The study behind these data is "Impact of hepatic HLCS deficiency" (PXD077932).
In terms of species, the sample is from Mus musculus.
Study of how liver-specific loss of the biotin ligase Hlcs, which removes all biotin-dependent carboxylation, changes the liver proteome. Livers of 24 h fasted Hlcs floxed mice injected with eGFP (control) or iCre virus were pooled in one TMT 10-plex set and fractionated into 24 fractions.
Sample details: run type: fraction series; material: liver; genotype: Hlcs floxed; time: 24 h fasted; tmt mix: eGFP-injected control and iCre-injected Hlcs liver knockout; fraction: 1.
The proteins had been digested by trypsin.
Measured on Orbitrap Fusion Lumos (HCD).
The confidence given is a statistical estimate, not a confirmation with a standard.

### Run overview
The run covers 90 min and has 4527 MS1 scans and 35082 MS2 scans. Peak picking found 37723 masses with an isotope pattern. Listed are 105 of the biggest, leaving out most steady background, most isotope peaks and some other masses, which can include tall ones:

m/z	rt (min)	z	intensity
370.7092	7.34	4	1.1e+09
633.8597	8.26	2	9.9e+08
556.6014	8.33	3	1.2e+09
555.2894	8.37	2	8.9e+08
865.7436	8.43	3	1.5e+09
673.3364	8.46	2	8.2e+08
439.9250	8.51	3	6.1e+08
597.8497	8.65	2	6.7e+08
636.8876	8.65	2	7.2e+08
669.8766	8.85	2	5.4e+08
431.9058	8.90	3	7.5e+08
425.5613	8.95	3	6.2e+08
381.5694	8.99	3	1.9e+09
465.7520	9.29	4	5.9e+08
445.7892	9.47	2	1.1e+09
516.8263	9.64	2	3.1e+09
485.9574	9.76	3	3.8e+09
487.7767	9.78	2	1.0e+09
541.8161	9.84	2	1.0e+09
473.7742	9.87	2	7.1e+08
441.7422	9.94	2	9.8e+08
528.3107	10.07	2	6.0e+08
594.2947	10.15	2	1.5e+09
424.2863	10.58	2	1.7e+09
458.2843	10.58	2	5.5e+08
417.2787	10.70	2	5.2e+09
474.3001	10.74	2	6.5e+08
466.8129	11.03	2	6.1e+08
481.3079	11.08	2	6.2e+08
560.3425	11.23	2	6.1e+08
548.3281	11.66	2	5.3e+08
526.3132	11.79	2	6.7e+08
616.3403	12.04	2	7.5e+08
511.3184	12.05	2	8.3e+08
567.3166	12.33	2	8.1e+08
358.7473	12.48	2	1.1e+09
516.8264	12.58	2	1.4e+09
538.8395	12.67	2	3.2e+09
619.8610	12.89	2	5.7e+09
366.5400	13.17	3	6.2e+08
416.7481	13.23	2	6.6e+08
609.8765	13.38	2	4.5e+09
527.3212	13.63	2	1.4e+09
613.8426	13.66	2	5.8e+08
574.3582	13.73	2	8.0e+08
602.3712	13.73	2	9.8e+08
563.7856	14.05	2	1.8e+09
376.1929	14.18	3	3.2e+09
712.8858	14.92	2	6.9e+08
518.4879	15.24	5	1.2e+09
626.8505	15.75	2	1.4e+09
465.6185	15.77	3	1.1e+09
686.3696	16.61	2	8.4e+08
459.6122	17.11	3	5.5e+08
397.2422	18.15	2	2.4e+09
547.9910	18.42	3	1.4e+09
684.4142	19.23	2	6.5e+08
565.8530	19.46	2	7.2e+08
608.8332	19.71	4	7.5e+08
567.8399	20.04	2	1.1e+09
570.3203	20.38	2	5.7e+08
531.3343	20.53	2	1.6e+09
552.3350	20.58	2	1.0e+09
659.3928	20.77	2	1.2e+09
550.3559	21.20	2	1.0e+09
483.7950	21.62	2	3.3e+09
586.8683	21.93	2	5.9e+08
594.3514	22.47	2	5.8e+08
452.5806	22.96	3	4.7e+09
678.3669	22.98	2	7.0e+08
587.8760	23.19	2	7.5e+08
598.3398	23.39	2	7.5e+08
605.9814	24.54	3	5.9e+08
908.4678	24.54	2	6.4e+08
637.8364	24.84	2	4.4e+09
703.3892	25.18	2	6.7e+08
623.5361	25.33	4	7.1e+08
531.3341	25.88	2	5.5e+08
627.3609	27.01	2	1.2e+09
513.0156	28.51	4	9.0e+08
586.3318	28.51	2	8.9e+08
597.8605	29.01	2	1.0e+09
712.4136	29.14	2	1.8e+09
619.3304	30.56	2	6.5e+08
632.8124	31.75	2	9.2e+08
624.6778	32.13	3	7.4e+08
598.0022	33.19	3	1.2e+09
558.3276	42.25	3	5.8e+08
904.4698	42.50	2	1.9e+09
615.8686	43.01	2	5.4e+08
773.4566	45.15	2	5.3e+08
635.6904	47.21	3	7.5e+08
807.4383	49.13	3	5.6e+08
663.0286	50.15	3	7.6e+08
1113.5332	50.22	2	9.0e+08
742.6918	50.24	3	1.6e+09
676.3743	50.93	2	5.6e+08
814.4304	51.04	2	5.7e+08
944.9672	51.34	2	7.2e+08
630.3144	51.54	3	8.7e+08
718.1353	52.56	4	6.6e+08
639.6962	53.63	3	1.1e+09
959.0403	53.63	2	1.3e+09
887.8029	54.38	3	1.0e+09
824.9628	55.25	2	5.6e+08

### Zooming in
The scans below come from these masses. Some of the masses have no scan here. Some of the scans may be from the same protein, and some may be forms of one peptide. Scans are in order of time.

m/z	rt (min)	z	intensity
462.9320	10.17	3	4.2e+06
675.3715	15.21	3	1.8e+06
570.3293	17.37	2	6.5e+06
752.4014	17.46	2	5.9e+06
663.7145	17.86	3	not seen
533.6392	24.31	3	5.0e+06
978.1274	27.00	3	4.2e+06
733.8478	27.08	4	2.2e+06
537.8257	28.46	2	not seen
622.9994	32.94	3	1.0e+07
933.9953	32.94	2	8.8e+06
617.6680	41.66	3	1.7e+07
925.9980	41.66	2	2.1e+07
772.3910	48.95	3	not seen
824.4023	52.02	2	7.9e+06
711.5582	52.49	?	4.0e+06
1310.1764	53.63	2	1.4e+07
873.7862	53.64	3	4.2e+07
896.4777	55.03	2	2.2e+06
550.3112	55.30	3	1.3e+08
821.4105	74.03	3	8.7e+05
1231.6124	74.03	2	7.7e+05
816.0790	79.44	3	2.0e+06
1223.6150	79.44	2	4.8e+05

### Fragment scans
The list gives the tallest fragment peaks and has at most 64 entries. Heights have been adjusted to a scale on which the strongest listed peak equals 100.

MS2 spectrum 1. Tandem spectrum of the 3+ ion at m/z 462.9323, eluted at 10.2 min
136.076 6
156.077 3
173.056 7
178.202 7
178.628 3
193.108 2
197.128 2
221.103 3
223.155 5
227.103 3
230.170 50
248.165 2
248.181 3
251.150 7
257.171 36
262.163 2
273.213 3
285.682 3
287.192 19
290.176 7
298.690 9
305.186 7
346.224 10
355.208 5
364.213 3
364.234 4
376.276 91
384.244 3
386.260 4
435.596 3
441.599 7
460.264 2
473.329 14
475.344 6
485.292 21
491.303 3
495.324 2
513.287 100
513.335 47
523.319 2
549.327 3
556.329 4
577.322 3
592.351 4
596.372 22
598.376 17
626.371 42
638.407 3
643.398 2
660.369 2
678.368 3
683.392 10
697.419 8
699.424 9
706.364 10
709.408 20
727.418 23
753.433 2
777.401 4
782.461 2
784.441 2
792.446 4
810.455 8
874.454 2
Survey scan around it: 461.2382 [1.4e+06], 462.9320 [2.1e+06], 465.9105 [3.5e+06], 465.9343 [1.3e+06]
Rank 1: [+229.1629]-GPELTM[+15.9949]HK[+229.1629] [99%]
Marked peaks: 513.287 [b3], 376.276 [y1], 230.170 [whole tag], 513.335 [y2], 626.371 [b4], 257.171 [y2(2+)], 727.418 [b5], 596.372 [y3-CH4SO], 485.292 [a3], 709.408 [b5-H2O], 287.192 [b1], 598.376 [a4], 699.424 [a5], 810.455 [b6-CH4SO], 697.419 [y4-CH4SO], 441.599 [precursor-CH4SO(3+)], 384.244 [b2], 227.103 [int PE], 660.369 [y3], 495.324 [y2-H2O], 874.454 [b6]

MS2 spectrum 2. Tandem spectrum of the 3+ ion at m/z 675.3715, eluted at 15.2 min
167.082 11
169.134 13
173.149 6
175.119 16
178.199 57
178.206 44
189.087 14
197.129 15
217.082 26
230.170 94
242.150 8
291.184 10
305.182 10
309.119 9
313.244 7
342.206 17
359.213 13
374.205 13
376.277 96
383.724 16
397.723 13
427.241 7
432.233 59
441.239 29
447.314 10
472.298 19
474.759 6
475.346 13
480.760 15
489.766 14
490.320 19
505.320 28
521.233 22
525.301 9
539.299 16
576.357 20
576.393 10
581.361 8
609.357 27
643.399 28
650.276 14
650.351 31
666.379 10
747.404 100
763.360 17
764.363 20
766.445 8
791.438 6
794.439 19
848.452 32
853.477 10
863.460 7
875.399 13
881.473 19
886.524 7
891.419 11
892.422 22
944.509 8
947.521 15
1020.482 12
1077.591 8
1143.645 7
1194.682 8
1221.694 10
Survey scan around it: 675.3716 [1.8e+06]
Rank 1: [+229.1629]-ELHGQSPVVTPC[+57.0215]NK[+229.1629] [99%]
Marked peaks: 747.404 [y4], 376.277 [y1], 230.170 [whole tag], 432.233 [b6-H2O(2+)], 848.452 [y5], 650.351 [y3], 441.239 [b6(2+)], 609.357 [b3], 472.298 [b2], 881.473 [b6], 490.320 [y2], 794.439 [b5], 539.299 [b8(2+)], 480.760 [b7-H2O(2+)], 197.129 [int PV], 947.521 [y6], 489.766 [b7(2+)], 169.134 [int PV-CO], 374.205 [y4(2+)], 359.213 [b1], 397.723 [b5(2+)], 853.477 [a6], 305.182 [b3(2+)], 666.379 [b4], 1077.591 [b8], 766.445 [a5], 581.361 [a3], 1143.645 [y8], 863.460 [b6-H2O]

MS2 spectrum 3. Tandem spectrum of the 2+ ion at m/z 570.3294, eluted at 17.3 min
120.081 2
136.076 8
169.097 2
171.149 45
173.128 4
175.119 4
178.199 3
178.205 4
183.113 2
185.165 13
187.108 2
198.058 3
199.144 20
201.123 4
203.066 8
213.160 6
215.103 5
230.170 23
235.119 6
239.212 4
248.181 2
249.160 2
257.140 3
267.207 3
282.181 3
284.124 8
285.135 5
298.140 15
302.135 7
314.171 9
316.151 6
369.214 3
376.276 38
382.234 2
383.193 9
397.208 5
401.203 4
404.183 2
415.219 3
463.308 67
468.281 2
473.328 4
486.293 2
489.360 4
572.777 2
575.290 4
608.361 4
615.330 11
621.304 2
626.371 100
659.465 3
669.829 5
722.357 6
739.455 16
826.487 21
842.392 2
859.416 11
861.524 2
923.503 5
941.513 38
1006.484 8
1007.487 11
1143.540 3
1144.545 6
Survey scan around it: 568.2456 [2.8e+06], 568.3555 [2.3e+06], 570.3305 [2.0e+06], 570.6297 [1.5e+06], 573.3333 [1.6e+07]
Rank 1: VVDSLYSK[+229.1629] [99%]
Marked peaks: 626.371 [y3], 463.308 [y2], 171.149 [a2], 941.513 [y6], 376.276 [y1], 230.170 [whole tag], 826.487 [y5], 199.144 [b2], 739.455 [y4], 298.140 [int DSL-H2O], 314.171 [b3], 383.193 [b4-H2O], 284.124 [int VDS-H2O], 203.066 [int DS], 136.076 [immonium Y], 302.135 [int VDS], 316.151 [int DSL], 923.503 [y6-H2O], 215.103 [int VD], 401.203 [b4], 608.361 [y3-H2O], 201.123 [int SL], 173.128 [int SL-CO], 415.219 [int VDSL], 187.108 [int VD-CO], 183.113 [int SL-H2O]

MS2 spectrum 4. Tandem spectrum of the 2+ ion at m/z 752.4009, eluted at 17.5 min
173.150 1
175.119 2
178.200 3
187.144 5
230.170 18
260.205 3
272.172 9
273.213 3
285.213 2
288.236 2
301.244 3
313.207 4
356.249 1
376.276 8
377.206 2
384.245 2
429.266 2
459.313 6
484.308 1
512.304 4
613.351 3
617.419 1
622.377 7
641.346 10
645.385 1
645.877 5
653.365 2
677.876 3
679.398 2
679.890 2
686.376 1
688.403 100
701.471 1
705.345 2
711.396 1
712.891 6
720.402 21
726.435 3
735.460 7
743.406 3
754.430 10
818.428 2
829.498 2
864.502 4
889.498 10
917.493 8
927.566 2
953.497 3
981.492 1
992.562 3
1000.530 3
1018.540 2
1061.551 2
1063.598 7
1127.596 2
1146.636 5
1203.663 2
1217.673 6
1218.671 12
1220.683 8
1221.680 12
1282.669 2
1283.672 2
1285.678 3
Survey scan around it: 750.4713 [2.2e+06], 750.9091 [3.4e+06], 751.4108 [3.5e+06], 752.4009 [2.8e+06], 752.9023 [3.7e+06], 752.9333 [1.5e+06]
Rank 1: [+229.1629]-M[+15.9949]AQELYM[+15.9949]K[+229.1629] [90%]
Marked peaks: 720.402 [precursor-CH4SO(2+)], 230.170 [whole tag], 754.430 [b5-CH4SO], 641.346 [b4-CH4SO], 376.276 [y1], 917.493 [b6-CH4SO], 1063.598 [y7-CH4SO], 622.377 [y3-CH4SO], 735.460 [y4-CH4SO], 459.313 [y2-CH4SO], 512.304 [b3-CH4SO], 864.502 [y5-CH4SO], 992.562 [y6-CH4SO], 953.497 [a6], 377.206 [b1], 384.245 [b2-CH4SO], 705.345 [b4], 1127.596 [y7], 818.428 [b5], 981.492 [b6], 686.376 [y3]

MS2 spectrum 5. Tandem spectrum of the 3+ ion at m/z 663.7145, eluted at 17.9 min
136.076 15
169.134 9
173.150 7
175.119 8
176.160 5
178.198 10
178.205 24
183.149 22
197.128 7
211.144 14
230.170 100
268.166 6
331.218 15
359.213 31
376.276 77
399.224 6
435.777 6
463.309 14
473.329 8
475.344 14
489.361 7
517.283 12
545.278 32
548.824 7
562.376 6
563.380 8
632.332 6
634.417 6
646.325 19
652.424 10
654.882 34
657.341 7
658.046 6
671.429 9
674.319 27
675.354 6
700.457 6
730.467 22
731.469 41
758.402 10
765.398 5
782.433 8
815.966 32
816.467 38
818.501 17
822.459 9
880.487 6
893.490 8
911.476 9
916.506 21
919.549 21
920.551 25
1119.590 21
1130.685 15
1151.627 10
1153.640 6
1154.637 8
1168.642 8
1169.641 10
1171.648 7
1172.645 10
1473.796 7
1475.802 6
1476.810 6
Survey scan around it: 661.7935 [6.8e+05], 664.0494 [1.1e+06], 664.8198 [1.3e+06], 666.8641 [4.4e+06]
Rank 1: [+229.1629]-EPGK[+229.1629]PEASMEVK[+229.1629] [99%]
Marked peaks: 230.170 [whole tag], 376.276 [y1], 816.467 [y11(2+)+i], 815.966 [y11(2+)], 359.213 [b1], 1119.590 [y8], 331.218 [a1], 475.344 [y2], 822.459 [y5], 893.490 [y6], 548.824 [b6(2+)], 435.777 [b4(2+)], 658.046 [precursor-NH3(3+)]

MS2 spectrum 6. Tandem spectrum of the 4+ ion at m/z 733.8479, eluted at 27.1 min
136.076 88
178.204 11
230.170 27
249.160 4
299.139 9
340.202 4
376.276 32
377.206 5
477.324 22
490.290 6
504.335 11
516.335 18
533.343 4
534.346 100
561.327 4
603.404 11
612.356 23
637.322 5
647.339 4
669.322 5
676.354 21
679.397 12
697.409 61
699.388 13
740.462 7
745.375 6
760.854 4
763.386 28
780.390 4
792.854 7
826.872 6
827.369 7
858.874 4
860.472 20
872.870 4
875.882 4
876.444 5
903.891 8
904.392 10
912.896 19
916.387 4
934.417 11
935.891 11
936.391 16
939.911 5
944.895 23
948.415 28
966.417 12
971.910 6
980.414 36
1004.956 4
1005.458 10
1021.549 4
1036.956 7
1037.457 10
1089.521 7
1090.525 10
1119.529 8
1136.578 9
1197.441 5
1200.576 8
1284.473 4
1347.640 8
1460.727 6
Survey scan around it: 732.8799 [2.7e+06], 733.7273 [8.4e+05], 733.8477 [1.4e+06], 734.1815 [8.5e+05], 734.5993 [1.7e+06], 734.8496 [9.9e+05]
Rank 1: [+229.1629]-M[+15.9949]LADSPPQDHSC[+57.0215]C[+57.0215]SGALYYGTK[+229.1629] [99%]
Marked peaks: 534.346 [y3], 136.076 [immonium Y], 697.409 [y4], 980.414 [b16(2+)], 376.276 [y1], 763.386 [b5], 230.170 [whole tag], 612.356 [b4-CH4SO], 944.895 [b15(2+)], 477.324 [y2], 676.354 [b4], 860.472 [y5], 516.335 [y3-H2O], 936.391 [b15-NH3(2+)], 699.388 [b5-CH4SO], 679.397 [y4-H2O], 935.891 [b15-H2O(2+)], 1037.457 [b17(2+)+i], 1136.578 [b9-CH4SO], 1200.576 [b9], 792.854 [b12(2+)], 1036.956 [b17(2+)], 971.910 [b16-NH3(2+)], 745.375 [b5-H2O], 490.290 [b2], 669.322 [b10(2+)], 377.206 [b1], 872.870 [b13(2+)], 561.327 [b3], 340.202 [y4-H2O(2+)], 916.387 [b14(2+)], 1021.549 [b8-CH4SO]
Further peaks fit a co-eluting peptide: [+229.1629]-IGSC[+57.0215]TQQDVELHVQK[+229.1629]/3 at m/z 734.06, with 504.335 [y2], 603.404 [y3], 647.339 [b4], 740.462 [y4], 876.444 [b6], 1119.529 [b8], 1347.640 [b10], 1460.727 [b11]

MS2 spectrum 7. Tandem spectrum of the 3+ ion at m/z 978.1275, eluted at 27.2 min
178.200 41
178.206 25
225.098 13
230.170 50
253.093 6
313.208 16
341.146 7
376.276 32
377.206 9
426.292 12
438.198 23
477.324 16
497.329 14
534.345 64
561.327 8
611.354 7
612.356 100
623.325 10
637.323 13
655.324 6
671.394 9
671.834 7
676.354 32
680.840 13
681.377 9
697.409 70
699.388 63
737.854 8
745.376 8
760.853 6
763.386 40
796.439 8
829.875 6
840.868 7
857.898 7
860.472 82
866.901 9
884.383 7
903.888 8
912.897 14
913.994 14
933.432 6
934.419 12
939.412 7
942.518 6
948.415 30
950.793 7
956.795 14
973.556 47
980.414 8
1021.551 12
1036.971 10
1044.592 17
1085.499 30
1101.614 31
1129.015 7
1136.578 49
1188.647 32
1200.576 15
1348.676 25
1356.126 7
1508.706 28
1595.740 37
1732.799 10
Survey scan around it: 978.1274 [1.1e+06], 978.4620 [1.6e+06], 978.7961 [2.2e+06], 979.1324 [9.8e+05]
Same neutral mass as scan 6, in a different charge state and at about the same time. The peaks in common include scan 6's b5, b9, b16(2+), y1, y2, y3, y4 and y5.
Rank 1: [+229.1629]-M[+15.9949]LADSPPQDHSC[+57.0215]C[+57.0215]SGALYYGTK[+229.1629] [99%]
Marked peaks: 612.356 [b4-CH4SO], 860.472 [y5], 697.409 [y4], 534.345 [y3], 699.388 [b5-CH4SO], 230.170 [whole tag], 1136.578 [b9-CH4SO], 973.556 [y6], 763.386 [b5], 1595.740 [y12], 676.354 [b4], 1188.647 [y9], 376.276 [y1], 1101.614 [y8], 1085.499 [y17(2+)], 1508.706 [y11], 1348.676 [y10], 438.198 [int PPQD], 1044.592 [y7], 477.324 [y2], 1200.576 [b9], 956.795 [precursor-CH4SO(3+)], 497.329 [b3-CH4SO], 225.098 [int HS], 426.292 [b2-CH4SO], 1021.551 [b8-CH4SO], 1732.799 [y13], 866.901 [y13(2+)], 377.206 [b1], 745.376 [b5-H2O], 561.327 [b3], 980.414 [b16(2+)], 796.439 [b6-CH4SO], 1129.015 [y18(2+)], 857.898 [y13-H2O(2+)], 341.146 [int PQD], 253.093 [int DH]

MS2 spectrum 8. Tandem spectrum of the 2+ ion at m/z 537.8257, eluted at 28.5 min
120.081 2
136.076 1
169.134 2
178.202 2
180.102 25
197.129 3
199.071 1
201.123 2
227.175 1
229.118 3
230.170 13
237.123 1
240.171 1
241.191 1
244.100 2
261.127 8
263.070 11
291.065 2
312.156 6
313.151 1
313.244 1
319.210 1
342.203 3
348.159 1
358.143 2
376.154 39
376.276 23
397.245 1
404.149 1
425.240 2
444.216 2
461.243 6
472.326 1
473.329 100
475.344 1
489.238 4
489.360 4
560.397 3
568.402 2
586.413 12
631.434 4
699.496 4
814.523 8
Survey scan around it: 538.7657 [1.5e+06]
Rank 1: LM[+15.9949]DLLPK[+229.1629] [99%]
Marked peaks: 473.329 [y2], 376.154 [b3], 376.276 [y1], 230.170 [whole tag], 586.413 [y3], 263.070 [int M[+15.9949]D], 814.523 [y5], 261.127 [b2], 312.156 [b3-CH4SO], 461.243 [a4], 489.238 [b4], 699.496 [y4], 197.129 [b2-CH4SO], 342.203 [int DLL], 229.118 [int DL], 358.143 [b3-H2O], 201.123 [int DL-CO], 425.240 [b4-CH4SO], 568.402 [y3-H2O], 348.159 [a3], 227.175 [int LL]

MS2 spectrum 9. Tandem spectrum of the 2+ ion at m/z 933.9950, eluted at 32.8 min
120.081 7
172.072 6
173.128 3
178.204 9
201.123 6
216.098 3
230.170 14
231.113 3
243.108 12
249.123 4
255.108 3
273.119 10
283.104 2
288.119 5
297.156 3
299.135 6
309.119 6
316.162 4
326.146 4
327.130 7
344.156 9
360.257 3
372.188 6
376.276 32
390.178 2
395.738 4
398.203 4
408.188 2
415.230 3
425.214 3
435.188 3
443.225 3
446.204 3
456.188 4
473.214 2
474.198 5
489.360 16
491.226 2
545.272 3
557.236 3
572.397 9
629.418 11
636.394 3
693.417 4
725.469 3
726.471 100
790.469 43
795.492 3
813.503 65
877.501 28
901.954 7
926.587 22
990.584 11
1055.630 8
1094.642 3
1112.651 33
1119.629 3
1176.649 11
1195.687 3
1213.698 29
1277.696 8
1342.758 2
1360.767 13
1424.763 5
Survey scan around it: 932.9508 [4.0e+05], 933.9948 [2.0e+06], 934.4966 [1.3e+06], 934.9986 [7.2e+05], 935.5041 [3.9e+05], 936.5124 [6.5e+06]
Rank 1: VTNGAFTGEISPGM[+15.9949]IK[+229.1629] [99%]
Marked peaks: 726.471 [y5-CH4SO], 813.503 [y6-CH4SO], 790.469 [y5], 1112.651 [y9-CH4SO], 376.276 [y1], 1213.698 [y10-CH4SO], 877.501 [y6], 926.587 [y7-CH4SO], 489.360 [y2], 230.170 [whole tag], 1360.767 [y11-CH4SO], 243.108 [int NGA], 629.418 [y4-CH4SO], 1176.649 [y9], 990.584 [y7], 273.119 [int TNG], 344.156 [int TNGA], 572.397 [y3-CH4SO], 1277.696 [y10], 1055.630 [y8-CH4SO], 120.081 [immonium F], 372.188 [b4], 201.123 [b2], 288.119 [int TGE], 1424.763 [y11], 693.417 [y4], 435.188 [int FTGE], 1119.629 [y8], 443.225 [b5], 255.108 [int TNG-H2O], 297.156 [b3-H2O], 636.394 [y3], 415.230 [a5], 173.128 [a2], 425.214 [b5-H2O], 390.178 [int NGAF]

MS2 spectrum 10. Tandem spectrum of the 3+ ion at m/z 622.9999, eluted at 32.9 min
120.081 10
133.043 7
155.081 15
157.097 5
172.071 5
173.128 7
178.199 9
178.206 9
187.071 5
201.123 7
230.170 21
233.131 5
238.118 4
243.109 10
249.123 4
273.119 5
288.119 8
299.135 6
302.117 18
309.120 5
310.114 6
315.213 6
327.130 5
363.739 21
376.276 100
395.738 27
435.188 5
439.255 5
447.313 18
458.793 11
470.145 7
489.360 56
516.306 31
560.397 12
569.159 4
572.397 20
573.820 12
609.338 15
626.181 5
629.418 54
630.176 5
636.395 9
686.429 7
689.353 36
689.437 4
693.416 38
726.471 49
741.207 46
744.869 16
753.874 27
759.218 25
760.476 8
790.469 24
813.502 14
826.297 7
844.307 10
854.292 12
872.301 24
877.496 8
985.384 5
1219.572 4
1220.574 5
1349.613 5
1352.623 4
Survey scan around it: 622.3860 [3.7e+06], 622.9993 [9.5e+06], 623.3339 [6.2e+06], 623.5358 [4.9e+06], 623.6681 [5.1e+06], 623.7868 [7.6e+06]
Same neutral mass as scan 9, in a different charge state and at about the same time. Shared peaks include scan 9's b2, y1, y2, y3, y4, y5 and y6.
Rank 1: VTNGAFTGEISPGM[+15.9949]IK[+229.1629] [90%]
Marked peaks: 376.276 [y1], 489.360 [y2], 629.418 [y4-CH4SO], 726.471 [y5-CH4SO], 693.416 [y4], 395.738 [y5(2+)], 790.469 [y5], 363.739 [y5-CH4SO(2+)], 230.170 [whole tag], 572.397 [y3-CH4SO], 302.117 [int PGM[+15.9949]], 813.502 [y6-CH4SO], 120.081 [immonium F], 243.109 [int NGA], 636.395 [y3], 877.496 [y6], 288.119 [int TGE], 173.128 [a2], 201.123 [b2], 435.188 [int FTGE], 439.255 [y6(2+)], 273.119 [int TNG]

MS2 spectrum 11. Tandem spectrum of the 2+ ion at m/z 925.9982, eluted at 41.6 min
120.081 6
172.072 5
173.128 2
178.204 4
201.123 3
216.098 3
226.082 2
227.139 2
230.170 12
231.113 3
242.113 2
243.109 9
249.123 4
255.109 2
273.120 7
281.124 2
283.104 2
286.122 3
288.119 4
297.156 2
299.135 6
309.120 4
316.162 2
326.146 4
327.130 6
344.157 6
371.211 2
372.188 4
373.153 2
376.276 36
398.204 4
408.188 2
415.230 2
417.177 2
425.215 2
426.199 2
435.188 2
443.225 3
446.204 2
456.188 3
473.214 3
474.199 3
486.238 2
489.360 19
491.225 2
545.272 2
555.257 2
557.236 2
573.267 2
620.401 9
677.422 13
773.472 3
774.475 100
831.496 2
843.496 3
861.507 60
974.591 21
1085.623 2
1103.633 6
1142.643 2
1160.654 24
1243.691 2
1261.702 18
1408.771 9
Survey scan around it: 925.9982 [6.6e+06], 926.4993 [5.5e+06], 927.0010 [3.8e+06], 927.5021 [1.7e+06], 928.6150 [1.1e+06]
Compared with scan 9, the neutral mass is about 15.99 Da lighter. The peaks in common include scan 9's b2, b4, b5, y1 and y2. Shifted by that mass: that scan's y3 to 620.401, y4 to 677.422, y5 to 774.475, y6 to 861.507, y7 to 974.591.
Rank 1: VTNGAFTGEISPGMIK[+229.1629] [99%]
Marked peaks: 774.475 [y5], 861.507 [y6], 376.276 [y1], 1160.654 [y9], 974.591 [y7], 489.360 [y2], 1261.702 [y10], 677.422 [y4], 230.170 [whole tag], 243.109 [int NGA], 620.401 [y3], 1408.771 [y11], 273.120 [int TNG], 344.157 [int TNGA], 1103.633 [y8], 120.081 [immonium F], 172.072 [int NG], 372.188 [b4], 288.119 [int TGE], 249.123 [int FT], 201.123 [b2], 843.496 [y6-H2O], 286.122 [int PGM], 216.098 [int TN], 443.225 [b5], 231.113 [int FT-H2O], 415.230 [a5], 426.199 [b5-NH3], 1243.691 [y10-H2O], 373.153 [int SPGM], 435.188 [int FTGE], 1142.643 [y9-H2O], 297.156 [b3-H2O], 255.109 [int TNG-H2O], 173.128 [a2], 242.113 [int SPG], 425.215 [b5-H2O], 1085.623 [y8-H2O], 573.267 [b6-NH3]

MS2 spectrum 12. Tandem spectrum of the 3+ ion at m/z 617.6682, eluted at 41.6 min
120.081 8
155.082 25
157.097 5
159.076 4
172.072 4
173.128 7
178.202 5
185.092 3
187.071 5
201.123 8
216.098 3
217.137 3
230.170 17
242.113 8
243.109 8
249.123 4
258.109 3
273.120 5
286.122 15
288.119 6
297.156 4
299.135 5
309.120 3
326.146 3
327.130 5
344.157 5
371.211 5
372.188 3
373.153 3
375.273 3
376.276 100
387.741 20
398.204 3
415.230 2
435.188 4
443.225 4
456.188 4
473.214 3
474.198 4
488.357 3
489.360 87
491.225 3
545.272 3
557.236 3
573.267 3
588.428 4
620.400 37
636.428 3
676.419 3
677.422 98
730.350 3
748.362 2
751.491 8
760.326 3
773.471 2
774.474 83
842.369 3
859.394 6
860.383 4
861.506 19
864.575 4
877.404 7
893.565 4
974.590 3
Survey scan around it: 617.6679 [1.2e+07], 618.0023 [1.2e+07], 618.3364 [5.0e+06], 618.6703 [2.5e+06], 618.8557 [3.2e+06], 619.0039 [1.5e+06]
Same neutral mass as scan 11, in a different charge state and at about the same time. Recurring here: that scan's b5, y1, y2, y3, y4, y5, y6 and y7.
Rank 1: VTNGAFTGEISPGMIK[+229.1629] [99%]
Marked peaks: 376.276 [y1], 677.422 [y4], 489.360 [y2], 774.474 [y5], 620.400 [y3], 155.082 [int PG], 387.741 [y5(2+)], 861.506 [y6], 230.170 [whole tag], 286.122 [int PGM], 243.109 [int NGA], 201.123 [b2], 120.081 [immonium F], 242.113 [int SPG], 173.128 [a2], 877.404 [b9], 288.119 [int TGE], 859.394 [b9-H2O], 187.071 [int GE], 273.120 [int TNG], 344.157 [int TNGA], 157.097 [int SP-CO], 172.072 [int NG], 297.156 [b3-H2O], 249.123 [int FT], 443.225 [b5], 860.383 [b9-NH3], 435.188 [int FTGE], 159.076 [int TG], 185.092 [int SP], 974.590 [y7], 730.350 [b8-H2O], 373.153 [int SPGM], 573.267 [b6-NH3], 372.188 [b4], 216.098 [int TN], 748.362 [b8], 415.230 [a5]

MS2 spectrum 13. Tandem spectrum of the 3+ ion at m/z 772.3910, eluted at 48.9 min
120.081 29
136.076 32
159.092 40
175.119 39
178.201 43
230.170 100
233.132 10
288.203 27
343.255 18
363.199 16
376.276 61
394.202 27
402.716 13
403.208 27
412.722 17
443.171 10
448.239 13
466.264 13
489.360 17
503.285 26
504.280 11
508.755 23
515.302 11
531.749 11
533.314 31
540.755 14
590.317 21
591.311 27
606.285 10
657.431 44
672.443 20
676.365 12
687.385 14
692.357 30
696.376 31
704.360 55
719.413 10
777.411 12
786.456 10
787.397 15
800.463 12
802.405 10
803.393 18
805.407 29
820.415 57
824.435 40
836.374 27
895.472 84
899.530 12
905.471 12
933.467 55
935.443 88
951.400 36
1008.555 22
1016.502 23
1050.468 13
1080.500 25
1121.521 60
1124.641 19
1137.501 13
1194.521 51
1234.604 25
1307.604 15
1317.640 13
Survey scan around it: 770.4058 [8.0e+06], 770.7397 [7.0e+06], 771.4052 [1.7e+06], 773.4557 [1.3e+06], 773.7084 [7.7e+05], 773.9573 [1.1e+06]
Rank 1: [+229.1629]-TTTYQALLGSVDTEQDSTR [99%]
Marked peaks: 230.170 [whole tag], 895.472 [b6], 1194.521 [y11], 824.435 [b5], 175.119 [y1], 951.400 [y8], 136.076 [immonium Y], 533.314 [b3], 696.376 [b4], 836.374 [y7], 1008.555 [b7], 363.199 [y3], 1307.604 [y12], 1050.468 [y9], 1137.501 [y10], 515.302 [b3-H2O], 606.285 [y5]

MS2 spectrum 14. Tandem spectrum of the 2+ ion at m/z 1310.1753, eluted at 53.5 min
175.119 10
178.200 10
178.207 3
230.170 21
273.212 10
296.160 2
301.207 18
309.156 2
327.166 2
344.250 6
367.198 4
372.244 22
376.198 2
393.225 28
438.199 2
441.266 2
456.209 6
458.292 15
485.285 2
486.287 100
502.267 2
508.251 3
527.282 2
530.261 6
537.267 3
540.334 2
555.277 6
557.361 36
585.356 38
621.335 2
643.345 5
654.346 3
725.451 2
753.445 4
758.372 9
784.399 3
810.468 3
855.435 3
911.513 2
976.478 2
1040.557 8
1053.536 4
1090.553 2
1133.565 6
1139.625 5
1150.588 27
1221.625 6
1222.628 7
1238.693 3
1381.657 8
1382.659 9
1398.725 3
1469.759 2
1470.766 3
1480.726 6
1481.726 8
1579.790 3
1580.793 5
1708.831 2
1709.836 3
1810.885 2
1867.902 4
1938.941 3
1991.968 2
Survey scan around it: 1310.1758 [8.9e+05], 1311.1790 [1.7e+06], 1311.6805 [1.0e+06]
Rank 1: [+229.1629]-AANVPAGTEVVC[+57.0215]APPTAYIDFAR [99%]
Marked peaks: 486.287 [b3], 585.356 [b4], 557.361 [a4], 393.225 [y3], 1150.588 [y10], 372.244 [b2], 230.170 [whole tag], 301.207 [b1], 458.292 [a3], 273.212 [a1], 175.119 [y1], 1382.659 [y12+i], 1040.557 [b9], 1481.726 [y13+i], 1381.657 [y12], 1222.628 [y11+i], 1221.625 [y11], 344.250 [a2], 1133.565 [y10-NH3], 1480.726 [y13], 555.277 [int PAGTEV], 530.261 [int PPTAY], 456.209 [int PAGTE], 1580.793 [y14+i], 1139.625 [b10], 643.345 [int PPTAYI], 753.445 [b6], 367.198 [int APPT], 1053.536 [y9], 1398.725 [b12], 1238.693 [b11], 1579.790 [y14], 508.251 [y4], 855.435 [y7], 1709.836 [y15+i], 1470.766 [b13+i], 810.468 [b7], 784.399 [y6], 911.513 [b8], 1469.759 [b13], 621.335 [y5], 296.160 [int PPT], 376.198 [y3-NH3], 725.451 [a6], 327.166 [int PAGT], 1708.831 [y15]

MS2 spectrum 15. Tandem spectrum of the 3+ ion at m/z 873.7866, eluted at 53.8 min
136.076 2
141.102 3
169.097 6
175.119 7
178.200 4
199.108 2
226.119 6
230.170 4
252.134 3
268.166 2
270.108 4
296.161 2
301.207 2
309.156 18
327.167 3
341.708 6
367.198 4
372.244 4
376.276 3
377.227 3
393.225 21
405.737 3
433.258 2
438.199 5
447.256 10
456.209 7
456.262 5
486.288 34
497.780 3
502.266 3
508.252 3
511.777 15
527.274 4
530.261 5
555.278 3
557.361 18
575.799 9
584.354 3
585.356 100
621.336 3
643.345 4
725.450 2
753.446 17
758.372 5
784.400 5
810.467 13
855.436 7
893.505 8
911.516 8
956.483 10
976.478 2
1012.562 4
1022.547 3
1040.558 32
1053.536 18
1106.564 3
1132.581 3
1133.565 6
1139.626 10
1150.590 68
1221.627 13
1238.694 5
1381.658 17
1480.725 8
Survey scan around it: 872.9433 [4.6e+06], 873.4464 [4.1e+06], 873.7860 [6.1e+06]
Same neutral mass as scan 14, at another charge and at about the same time. Recurring here: scan 14's y5, y6, y7, y9, y10, y11, y12 and y13.
Rank 1: [+229.1629]-AANVPAGTEVVC[+57.0215]APPTAYIDFAR [99%]
Marked peaks: 585.356 [b4], 1150.590 [y10], 486.288 [b3], 1040.558 [b9], 393.225 [y3], 557.361 [a4], 1053.536 [y9], 1381.658 [y12], 753.446 [b6], 810.467 [b7], 1221.627 [y11], 1139.626 [b10], 956.483 [y8], 575.799 [y10(2+)], 911.516 [b8], 1480.725 [y13], 893.505 [b8-H2O], 855.436 [y7], 175.119 [y1], 456.209 [int PAGTE], 226.119 [int PAG], 1133.565 [y10-NH3], 169.097 [int PA], 784.400 [y6], 530.261 [int PPTAY], 1238.694 [b11], 367.198 [int APPT], 230.170 [whole tag], 372.244 [b2], 643.345 [int PPTAYI], 527.274 [y9(2+)], 1012.562 [a9], 621.336 [y5], 508.252 [y4], 555.278 [int PAGTEV], 327.167 [int PAGT], 1022.547 [b9-H2O], 1132.581 [y10-H2O], 141.102 [int PA-CO], 301.207 [b1], 725.450 [a6], 268.166 [int VPA], 136.076 [immonium Y], 296.161 [int PPT], 199.108 [int PT]

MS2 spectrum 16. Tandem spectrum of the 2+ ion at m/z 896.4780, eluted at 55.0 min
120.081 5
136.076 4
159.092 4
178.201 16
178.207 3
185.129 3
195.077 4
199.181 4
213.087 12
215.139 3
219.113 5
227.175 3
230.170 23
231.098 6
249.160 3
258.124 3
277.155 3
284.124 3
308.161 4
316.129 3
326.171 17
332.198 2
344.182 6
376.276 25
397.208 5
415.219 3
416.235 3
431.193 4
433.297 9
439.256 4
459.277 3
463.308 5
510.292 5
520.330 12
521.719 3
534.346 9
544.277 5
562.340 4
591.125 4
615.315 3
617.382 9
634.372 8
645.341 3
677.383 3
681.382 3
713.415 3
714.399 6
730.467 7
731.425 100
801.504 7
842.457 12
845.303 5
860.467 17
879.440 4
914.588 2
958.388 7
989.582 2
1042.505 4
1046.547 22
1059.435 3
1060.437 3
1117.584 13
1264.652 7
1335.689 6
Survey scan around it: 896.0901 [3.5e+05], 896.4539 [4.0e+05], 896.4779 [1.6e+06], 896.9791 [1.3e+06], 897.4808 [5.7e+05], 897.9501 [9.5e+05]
Rank 1: ETIIAFAWEPNGSK[+229.1629] [99%]
Marked peaks: 731.425 [y5], 376.276 [y1], 230.170 [whole tag], 1046.547 [y7], 860.467 [y6], 326.171 [b3-H2O], 1117.584 [y8], 213.087 [b2-H2O], 842.457 [y6-H2O], 520.330 [y3], 634.372 [y4], 1264.652 [y9], 344.182 [b3], 231.098 [b2], 1335.689 [y10], 714.399 [y5-NH3], 120.081 [immonium F], 463.308 [y2], 510.292 [b5-H2O], 219.113 [int AF], 159.092 [immonium W], 439.256 [b4-H2O], 199.181 [int II-CO], 713.415 [y5-H2O], 215.139 [int TI], 316.129 [int WE], 185.129 [int IA], 227.175 [int II], 258.124 [int AW], 332.198 [int IAF]

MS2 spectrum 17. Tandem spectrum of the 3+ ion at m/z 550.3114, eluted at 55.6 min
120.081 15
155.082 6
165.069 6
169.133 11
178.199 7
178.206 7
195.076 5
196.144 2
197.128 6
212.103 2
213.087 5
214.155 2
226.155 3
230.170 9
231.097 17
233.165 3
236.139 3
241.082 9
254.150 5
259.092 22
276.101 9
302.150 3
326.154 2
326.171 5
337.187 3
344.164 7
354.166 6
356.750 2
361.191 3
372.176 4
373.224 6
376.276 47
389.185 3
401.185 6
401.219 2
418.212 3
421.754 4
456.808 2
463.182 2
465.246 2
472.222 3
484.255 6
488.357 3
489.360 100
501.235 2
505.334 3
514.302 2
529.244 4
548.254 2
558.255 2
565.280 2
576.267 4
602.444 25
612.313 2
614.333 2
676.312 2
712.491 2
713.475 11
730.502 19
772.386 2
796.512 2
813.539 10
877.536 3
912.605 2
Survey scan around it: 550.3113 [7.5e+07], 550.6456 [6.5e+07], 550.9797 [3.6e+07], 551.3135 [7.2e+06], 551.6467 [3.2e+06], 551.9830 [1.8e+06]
Rank 1: unidentified

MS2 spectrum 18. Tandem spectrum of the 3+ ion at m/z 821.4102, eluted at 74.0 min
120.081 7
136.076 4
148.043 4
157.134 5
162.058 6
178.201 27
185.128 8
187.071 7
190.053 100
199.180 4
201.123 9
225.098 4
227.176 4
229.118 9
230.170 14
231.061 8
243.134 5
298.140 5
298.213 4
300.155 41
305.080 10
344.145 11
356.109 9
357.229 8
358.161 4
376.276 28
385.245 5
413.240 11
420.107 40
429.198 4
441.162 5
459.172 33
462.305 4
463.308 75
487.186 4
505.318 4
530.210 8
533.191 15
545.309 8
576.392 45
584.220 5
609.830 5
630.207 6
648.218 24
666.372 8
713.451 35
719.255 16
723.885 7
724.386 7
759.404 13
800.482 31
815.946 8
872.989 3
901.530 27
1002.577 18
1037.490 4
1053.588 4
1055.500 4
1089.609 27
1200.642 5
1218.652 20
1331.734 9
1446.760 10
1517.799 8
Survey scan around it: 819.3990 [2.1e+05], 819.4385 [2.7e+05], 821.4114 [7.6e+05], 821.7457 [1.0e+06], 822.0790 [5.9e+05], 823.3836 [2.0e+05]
Rank 1: [+42.0106]-M[+15.9949]DDLDALLADLESTTSHISK[+229.1629] [99%]
Marked peaks: 190.053 [b1], 463.308 [y2], 576.392 [y3], 300.155 [int LDA], 420.107 [b3], 713.451 [y4], 459.172 [int DDLD], 800.482 [y5], 376.276 [y1], 1089.609 [y8], 901.530 [y6], 648.218 [b5], 1218.652 [y9], 1002.577 [y7], 719.255 [b6], 533.191 [b4], 230.170 [whole tag], 759.404 [y12(2+)], 413.240 [int LDAL], 344.145 [int DDL], 305.080 [b2], 1446.760 [y11], 229.118 [int DL], 201.123 [int IS], 356.109 [b3-CH4SO], 1331.734 [y10], 815.946 [y13(2+)], 545.309 [y8(2+)], 1517.799 [y12], 666.372 [y10(2+)], 185.128 [int AL], 357.229 [y4(2+)], 231.061 [int DD], 187.071 [int DA], 724.386 [y11(2+)+i], 723.885 [y11(2+)], 630.207 [b5-H2O], 162.058 [a1], 584.220 [b5-CH4SO], 243.134 [int LE], 1200.642 [y9-H2O], 157.134 [int AL-CO], 609.830 [y9(2+)], 429.198 [int ADLE], 358.161 [int DLE], 298.213 [int ALL], 199.180 [int LL-CO], 227.176 [int LL], 225.098 [int SH]

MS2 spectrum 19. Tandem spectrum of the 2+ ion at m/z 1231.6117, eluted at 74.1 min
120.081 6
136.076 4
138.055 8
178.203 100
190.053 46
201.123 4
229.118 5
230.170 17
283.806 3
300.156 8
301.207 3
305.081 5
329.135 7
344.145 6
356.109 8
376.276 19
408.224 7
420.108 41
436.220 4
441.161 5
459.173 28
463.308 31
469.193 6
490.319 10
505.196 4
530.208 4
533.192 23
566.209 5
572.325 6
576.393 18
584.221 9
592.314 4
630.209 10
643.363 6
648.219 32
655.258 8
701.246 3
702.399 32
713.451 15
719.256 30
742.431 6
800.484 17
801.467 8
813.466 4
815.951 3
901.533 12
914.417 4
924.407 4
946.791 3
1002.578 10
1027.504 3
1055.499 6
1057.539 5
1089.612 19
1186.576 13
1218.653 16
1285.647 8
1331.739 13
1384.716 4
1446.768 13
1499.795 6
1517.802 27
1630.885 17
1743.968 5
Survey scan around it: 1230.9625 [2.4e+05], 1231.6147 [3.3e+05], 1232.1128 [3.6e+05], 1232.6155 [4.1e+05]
The same neutral mass as scan 18, at another charge and at about the same time. The peaks in common include that scan's y6, y7, y8, y9, y10, y11, y12 and y13(2+).
Rank 1: [+42.0106]-M[+15.9949]DDLDALLADLESTTSHISK[+229.1629] [99%]
Marked peaks: 190.053 [b1], 420.108 [b3], 648.219 [b5], 463.308 [y2], 719.256 [b6], 459.173 [int DDLD], 1517.802 [y12], 533.192 [b4], 1089.612 [y8], 376.276 [y1], 576.393 [y3], 1630.885 [y13], 800.484 [y5], 230.170 [whole tag], 1218.653 [y9], 713.451 [y4], 1331.739 [y10], 1446.768 [y11], 901.533 [y6], 630.209 [b5-H2O], 1002.578 [y7], 584.221 [b5-CH4SO], 356.109 [b3-CH4SO], 655.258 [b6-CH4SO], 300.156 [int LDA], 344.145 [int DDL], 469.193 [b4-CH4SO], 1499.795 [y12-H2O], 229.118 [int DL], 1743.968 [y14], 305.081 [b2], 505.196 [a4], 201.123 [int IS], 815.951 [y13(2+)], 701.246 [b6-H2O]

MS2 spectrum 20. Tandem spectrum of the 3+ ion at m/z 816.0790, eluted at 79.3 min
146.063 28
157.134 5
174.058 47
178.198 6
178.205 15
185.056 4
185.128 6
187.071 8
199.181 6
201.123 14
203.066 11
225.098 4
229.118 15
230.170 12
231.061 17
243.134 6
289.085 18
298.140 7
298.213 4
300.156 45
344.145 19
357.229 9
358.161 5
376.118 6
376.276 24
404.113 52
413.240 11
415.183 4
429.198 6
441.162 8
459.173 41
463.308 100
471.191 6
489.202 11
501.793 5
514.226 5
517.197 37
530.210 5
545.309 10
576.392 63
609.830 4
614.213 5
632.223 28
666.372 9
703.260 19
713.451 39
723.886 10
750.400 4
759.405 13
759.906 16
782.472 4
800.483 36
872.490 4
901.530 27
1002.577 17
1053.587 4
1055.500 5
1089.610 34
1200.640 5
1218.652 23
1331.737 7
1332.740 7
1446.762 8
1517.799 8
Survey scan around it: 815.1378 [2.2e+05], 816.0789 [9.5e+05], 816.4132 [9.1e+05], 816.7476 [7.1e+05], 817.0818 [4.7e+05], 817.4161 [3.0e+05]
Against scan 18, this peptide measures about 15.99 Da lighter. Recurring here: that scan's y9, y9(2+), y10, y10(2+), y11, y11(2+), y12 and y12(2+). Moved by the same mass: that scan's b1 to 174.058, b2 to 289.085, b3 to 404.113, b4 to 517.197, b5 to 632.223.
Rank 1: [+42.0106]-MDDLDALLADLESTTSHISK[+229.1629] [99%]
Marked peaks: 463.308 [y2], 576.392 [y3], 404.113 [b3], 174.058 [b1], 300.156 [int LDA], 459.173 [int DDLD], 713.451 [y4], 517.197 [b4], 800.483 [y5], 1089.610 [y8], 146.063 [a1], 632.223 [b5], 901.530 [y6], 376.276 [y1], 1218.652 [y9], 703.260 [b6], 344.145 [int DDL], 289.085 [b2], 1002.577 [y7], 231.061 [int DD], 759.906 [y12(2+)+i], 229.118 [int DL], 201.123 [int IS], 759.405 [y12(2+)], 230.170 [whole tag], 489.202 [a4], 413.240 [int LDAL], 203.066 [int DD-CO], 545.309 [y8(2+)], 723.886 [y11(2+)], 666.372 [y10(2+)], 357.229 [y4(2+)], 1517.799 [y12], 1446.762 [y11], 187.071 [int DA], 1332.740 [y10+i], 1331.737 [y10], 185.128 [int AL], 243.134 [int LE], 429.198 [int ADLE], 376.118 [a3], 1200.640 [y9-H2O], 614.213 [b5-H2O], 501.793 [y7(2+)], 358.161 [int DLE], 157.134 [int AL-CO], 609.830 [y9(2+)], 415.183 [int DLDA], 225.098 [int SH], 750.400 [y12-H2O(2+)], 872.490 [y14(2+)], 782.472 [y5-H2O], 298.213 [int ALL]

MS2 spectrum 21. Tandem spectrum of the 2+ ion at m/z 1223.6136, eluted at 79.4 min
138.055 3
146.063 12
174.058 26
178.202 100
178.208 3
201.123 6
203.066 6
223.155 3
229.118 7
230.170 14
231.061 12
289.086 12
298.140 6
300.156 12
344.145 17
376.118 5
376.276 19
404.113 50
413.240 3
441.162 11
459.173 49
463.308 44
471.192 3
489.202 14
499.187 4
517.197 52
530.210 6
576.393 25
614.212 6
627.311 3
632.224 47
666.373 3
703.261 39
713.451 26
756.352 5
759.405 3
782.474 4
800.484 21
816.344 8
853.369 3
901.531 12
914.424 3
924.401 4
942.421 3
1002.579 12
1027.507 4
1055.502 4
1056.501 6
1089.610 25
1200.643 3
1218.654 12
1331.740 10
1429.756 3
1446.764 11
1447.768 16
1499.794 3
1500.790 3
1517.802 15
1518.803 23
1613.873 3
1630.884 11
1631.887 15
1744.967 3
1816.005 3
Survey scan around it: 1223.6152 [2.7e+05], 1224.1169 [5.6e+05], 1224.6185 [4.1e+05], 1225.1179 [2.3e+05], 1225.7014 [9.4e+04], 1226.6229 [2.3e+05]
The same neutral mass as scan 20, in a different charge state and at about the same time. Shared peaks include that scan's y7, y8, y9, y10, y10(2+), y11, y12 and y12(2+).
Rank 1: [+42.0106]-MDDLDALLADLESTTSHISK[+229.1629] [99%]
Marked peaks: 517.197 [b4], 404.113 [b3], 459.173 [int DDLD], 632.224 [b5], 463.308 [y2], 703.261 [b6], 713.451 [y4], 174.058 [b1], 576.393 [y3], 1089.610 [y8], 1518.803 [y12+i], 800.484 [y5], 376.276 [y1], 344.145 [int DDL], 1447.768 [y11+i], 1517.802 [y12], 1631.887 [y13+i], 230.170 [whole tag], 489.202 [a4], 289.086 [b2], 901.531 [y6], 1218.654 [y9], 231.061 [int DD], 300.156 [int LDA], 1002.579 [y7], 146.063 [a1], 1446.764 [y11], 1630.884 [y13], 1331.740 [y10], 816.344 [b7], 229.118 [int DL], 203.066 [int DD-CO], 614.212 [b5-H2O], 201.123 [int IS], 376.118 [a3], 499.187 [b4-H2O], 782.474 [y5-H2O], 759.405 [y12(2+)], 1500.790 [y12-H2O+i], 666.373 [y10(2+)], 1613.873 [y13-NH3], 413.240 [int LDAL], 1200.643 [y9-H2O], 1499.794 [y12-H2O]

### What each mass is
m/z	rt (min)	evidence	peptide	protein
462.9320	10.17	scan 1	[+229.1629]-GPELTM[+15.9949]HK[+229.1629]	Ganc
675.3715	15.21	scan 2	[+229.1629]-ELHGQSPVVTPC[+57.0215]NK[+229.1629]	Cpsf6
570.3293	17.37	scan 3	VVDSLYSK[+229.1629]	Psmd11
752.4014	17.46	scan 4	[+229.1629]-M[+15.9949]AQELYM[+15.9949]K[+229.1629]	Eif3b
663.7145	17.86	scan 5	[+229.1629]-EPGK[+229.1629]PEASMEVK[+229.1629]	Itih2
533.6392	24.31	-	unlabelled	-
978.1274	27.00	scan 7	[+229.1629]-M[+15.9949]LADSPPQDHSC[+57.0215]C[+57.0215]SGALYYGTK[+229.1629]	Itih2
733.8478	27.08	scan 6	[+229.1629]-M[+15.9949]LADSPPQDHSC[+57.0215]C[+57.0215]SGALYYGTK[+229.1629]	Itih2
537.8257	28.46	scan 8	LM[+15.9949]DLLPK[+229.1629]	Cpsf6
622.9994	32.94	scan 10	VTNGAFTGEISPGM[+15.9949]IK[+229.1629]	Tpi1
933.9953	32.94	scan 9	VTNGAFTGEISPGM[+15.9949]IK[+229.1629]	Tpi1
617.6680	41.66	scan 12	VTNGAFTGEISPGMIK[+229.1629]	Tpi1
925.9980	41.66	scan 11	VTNGAFTGEISPGMIK[+229.1629]	Tpi1
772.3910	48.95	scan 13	[+229.1629]-TTTYQALLGSVDTEQDSTR	Ganc
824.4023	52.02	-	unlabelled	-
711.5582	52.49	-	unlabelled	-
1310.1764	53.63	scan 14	[+229.1629]-AANVPAGTEVVC[+57.0215]APPTAYIDFAR	Tpi1
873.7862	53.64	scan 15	[+229.1629]-AANVPAGTEVVC[+57.0215]APPTAYIDFAR	Tpi1
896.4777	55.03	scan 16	ETIIAFAWEPNGSK[+229.1629]	Eif3b
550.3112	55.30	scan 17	unlabelled	-
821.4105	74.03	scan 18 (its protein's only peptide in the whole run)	[+42.0106]-M[+15.9949]DDLDALLADLESTTSHISK[+229.1629]	Pxn (rests on one peptide)
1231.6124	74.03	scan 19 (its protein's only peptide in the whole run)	[+42.0106]-M[+15.9949]DDLDALLADLESTTSHISK[+229.1629]	Pxn (rests on one peptide)
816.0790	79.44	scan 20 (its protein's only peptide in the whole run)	[+42.0106]-MDDLDALLADLESTTSHISK[+229.1629]	Pxn (rests on one peptide)
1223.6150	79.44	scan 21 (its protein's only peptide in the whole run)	[+42.0106]-MDDLDALLADLESTTSHISK[+229.1629]	Pxn (rests on one peptide)

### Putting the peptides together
- Scans 1 and 13: 2 peptides of Neutral alpha-glucosidase C (Ganc, Q8BVW0). These scans cover residues 40-58 and 504-511 of its 898 residues.
- Scans 2 and 8: 2 peptides of Cleavage and polyadenylation specificity factor subunit 6 (Cpsf6, Q6NVF9). These scans cover residues 140-146 and 148-161 of its 551 residues.
- Scans 4 and 16: 2 peptides of Eukaryotic translation initiation factor 3 subunit B (Eif3b, Q8JZQ9). These scans cover residues 552-565 and 752-759 of its 803 residues.
- Scans 5, 6 and 7: 2 peptides of Inter-alpha-trypsin inhibitor heavy chain H2 (Itih2, Q61703). These scans cover residues 639-660 and 879-890 of its 946 residues.
- Scans 9, 10, 11, 12, 14 and 15: 2 peptides of Triosephosphate isomerase (Tpi1, P17751). These scans cover residues 31-53 and 70-85 of its 249 residues.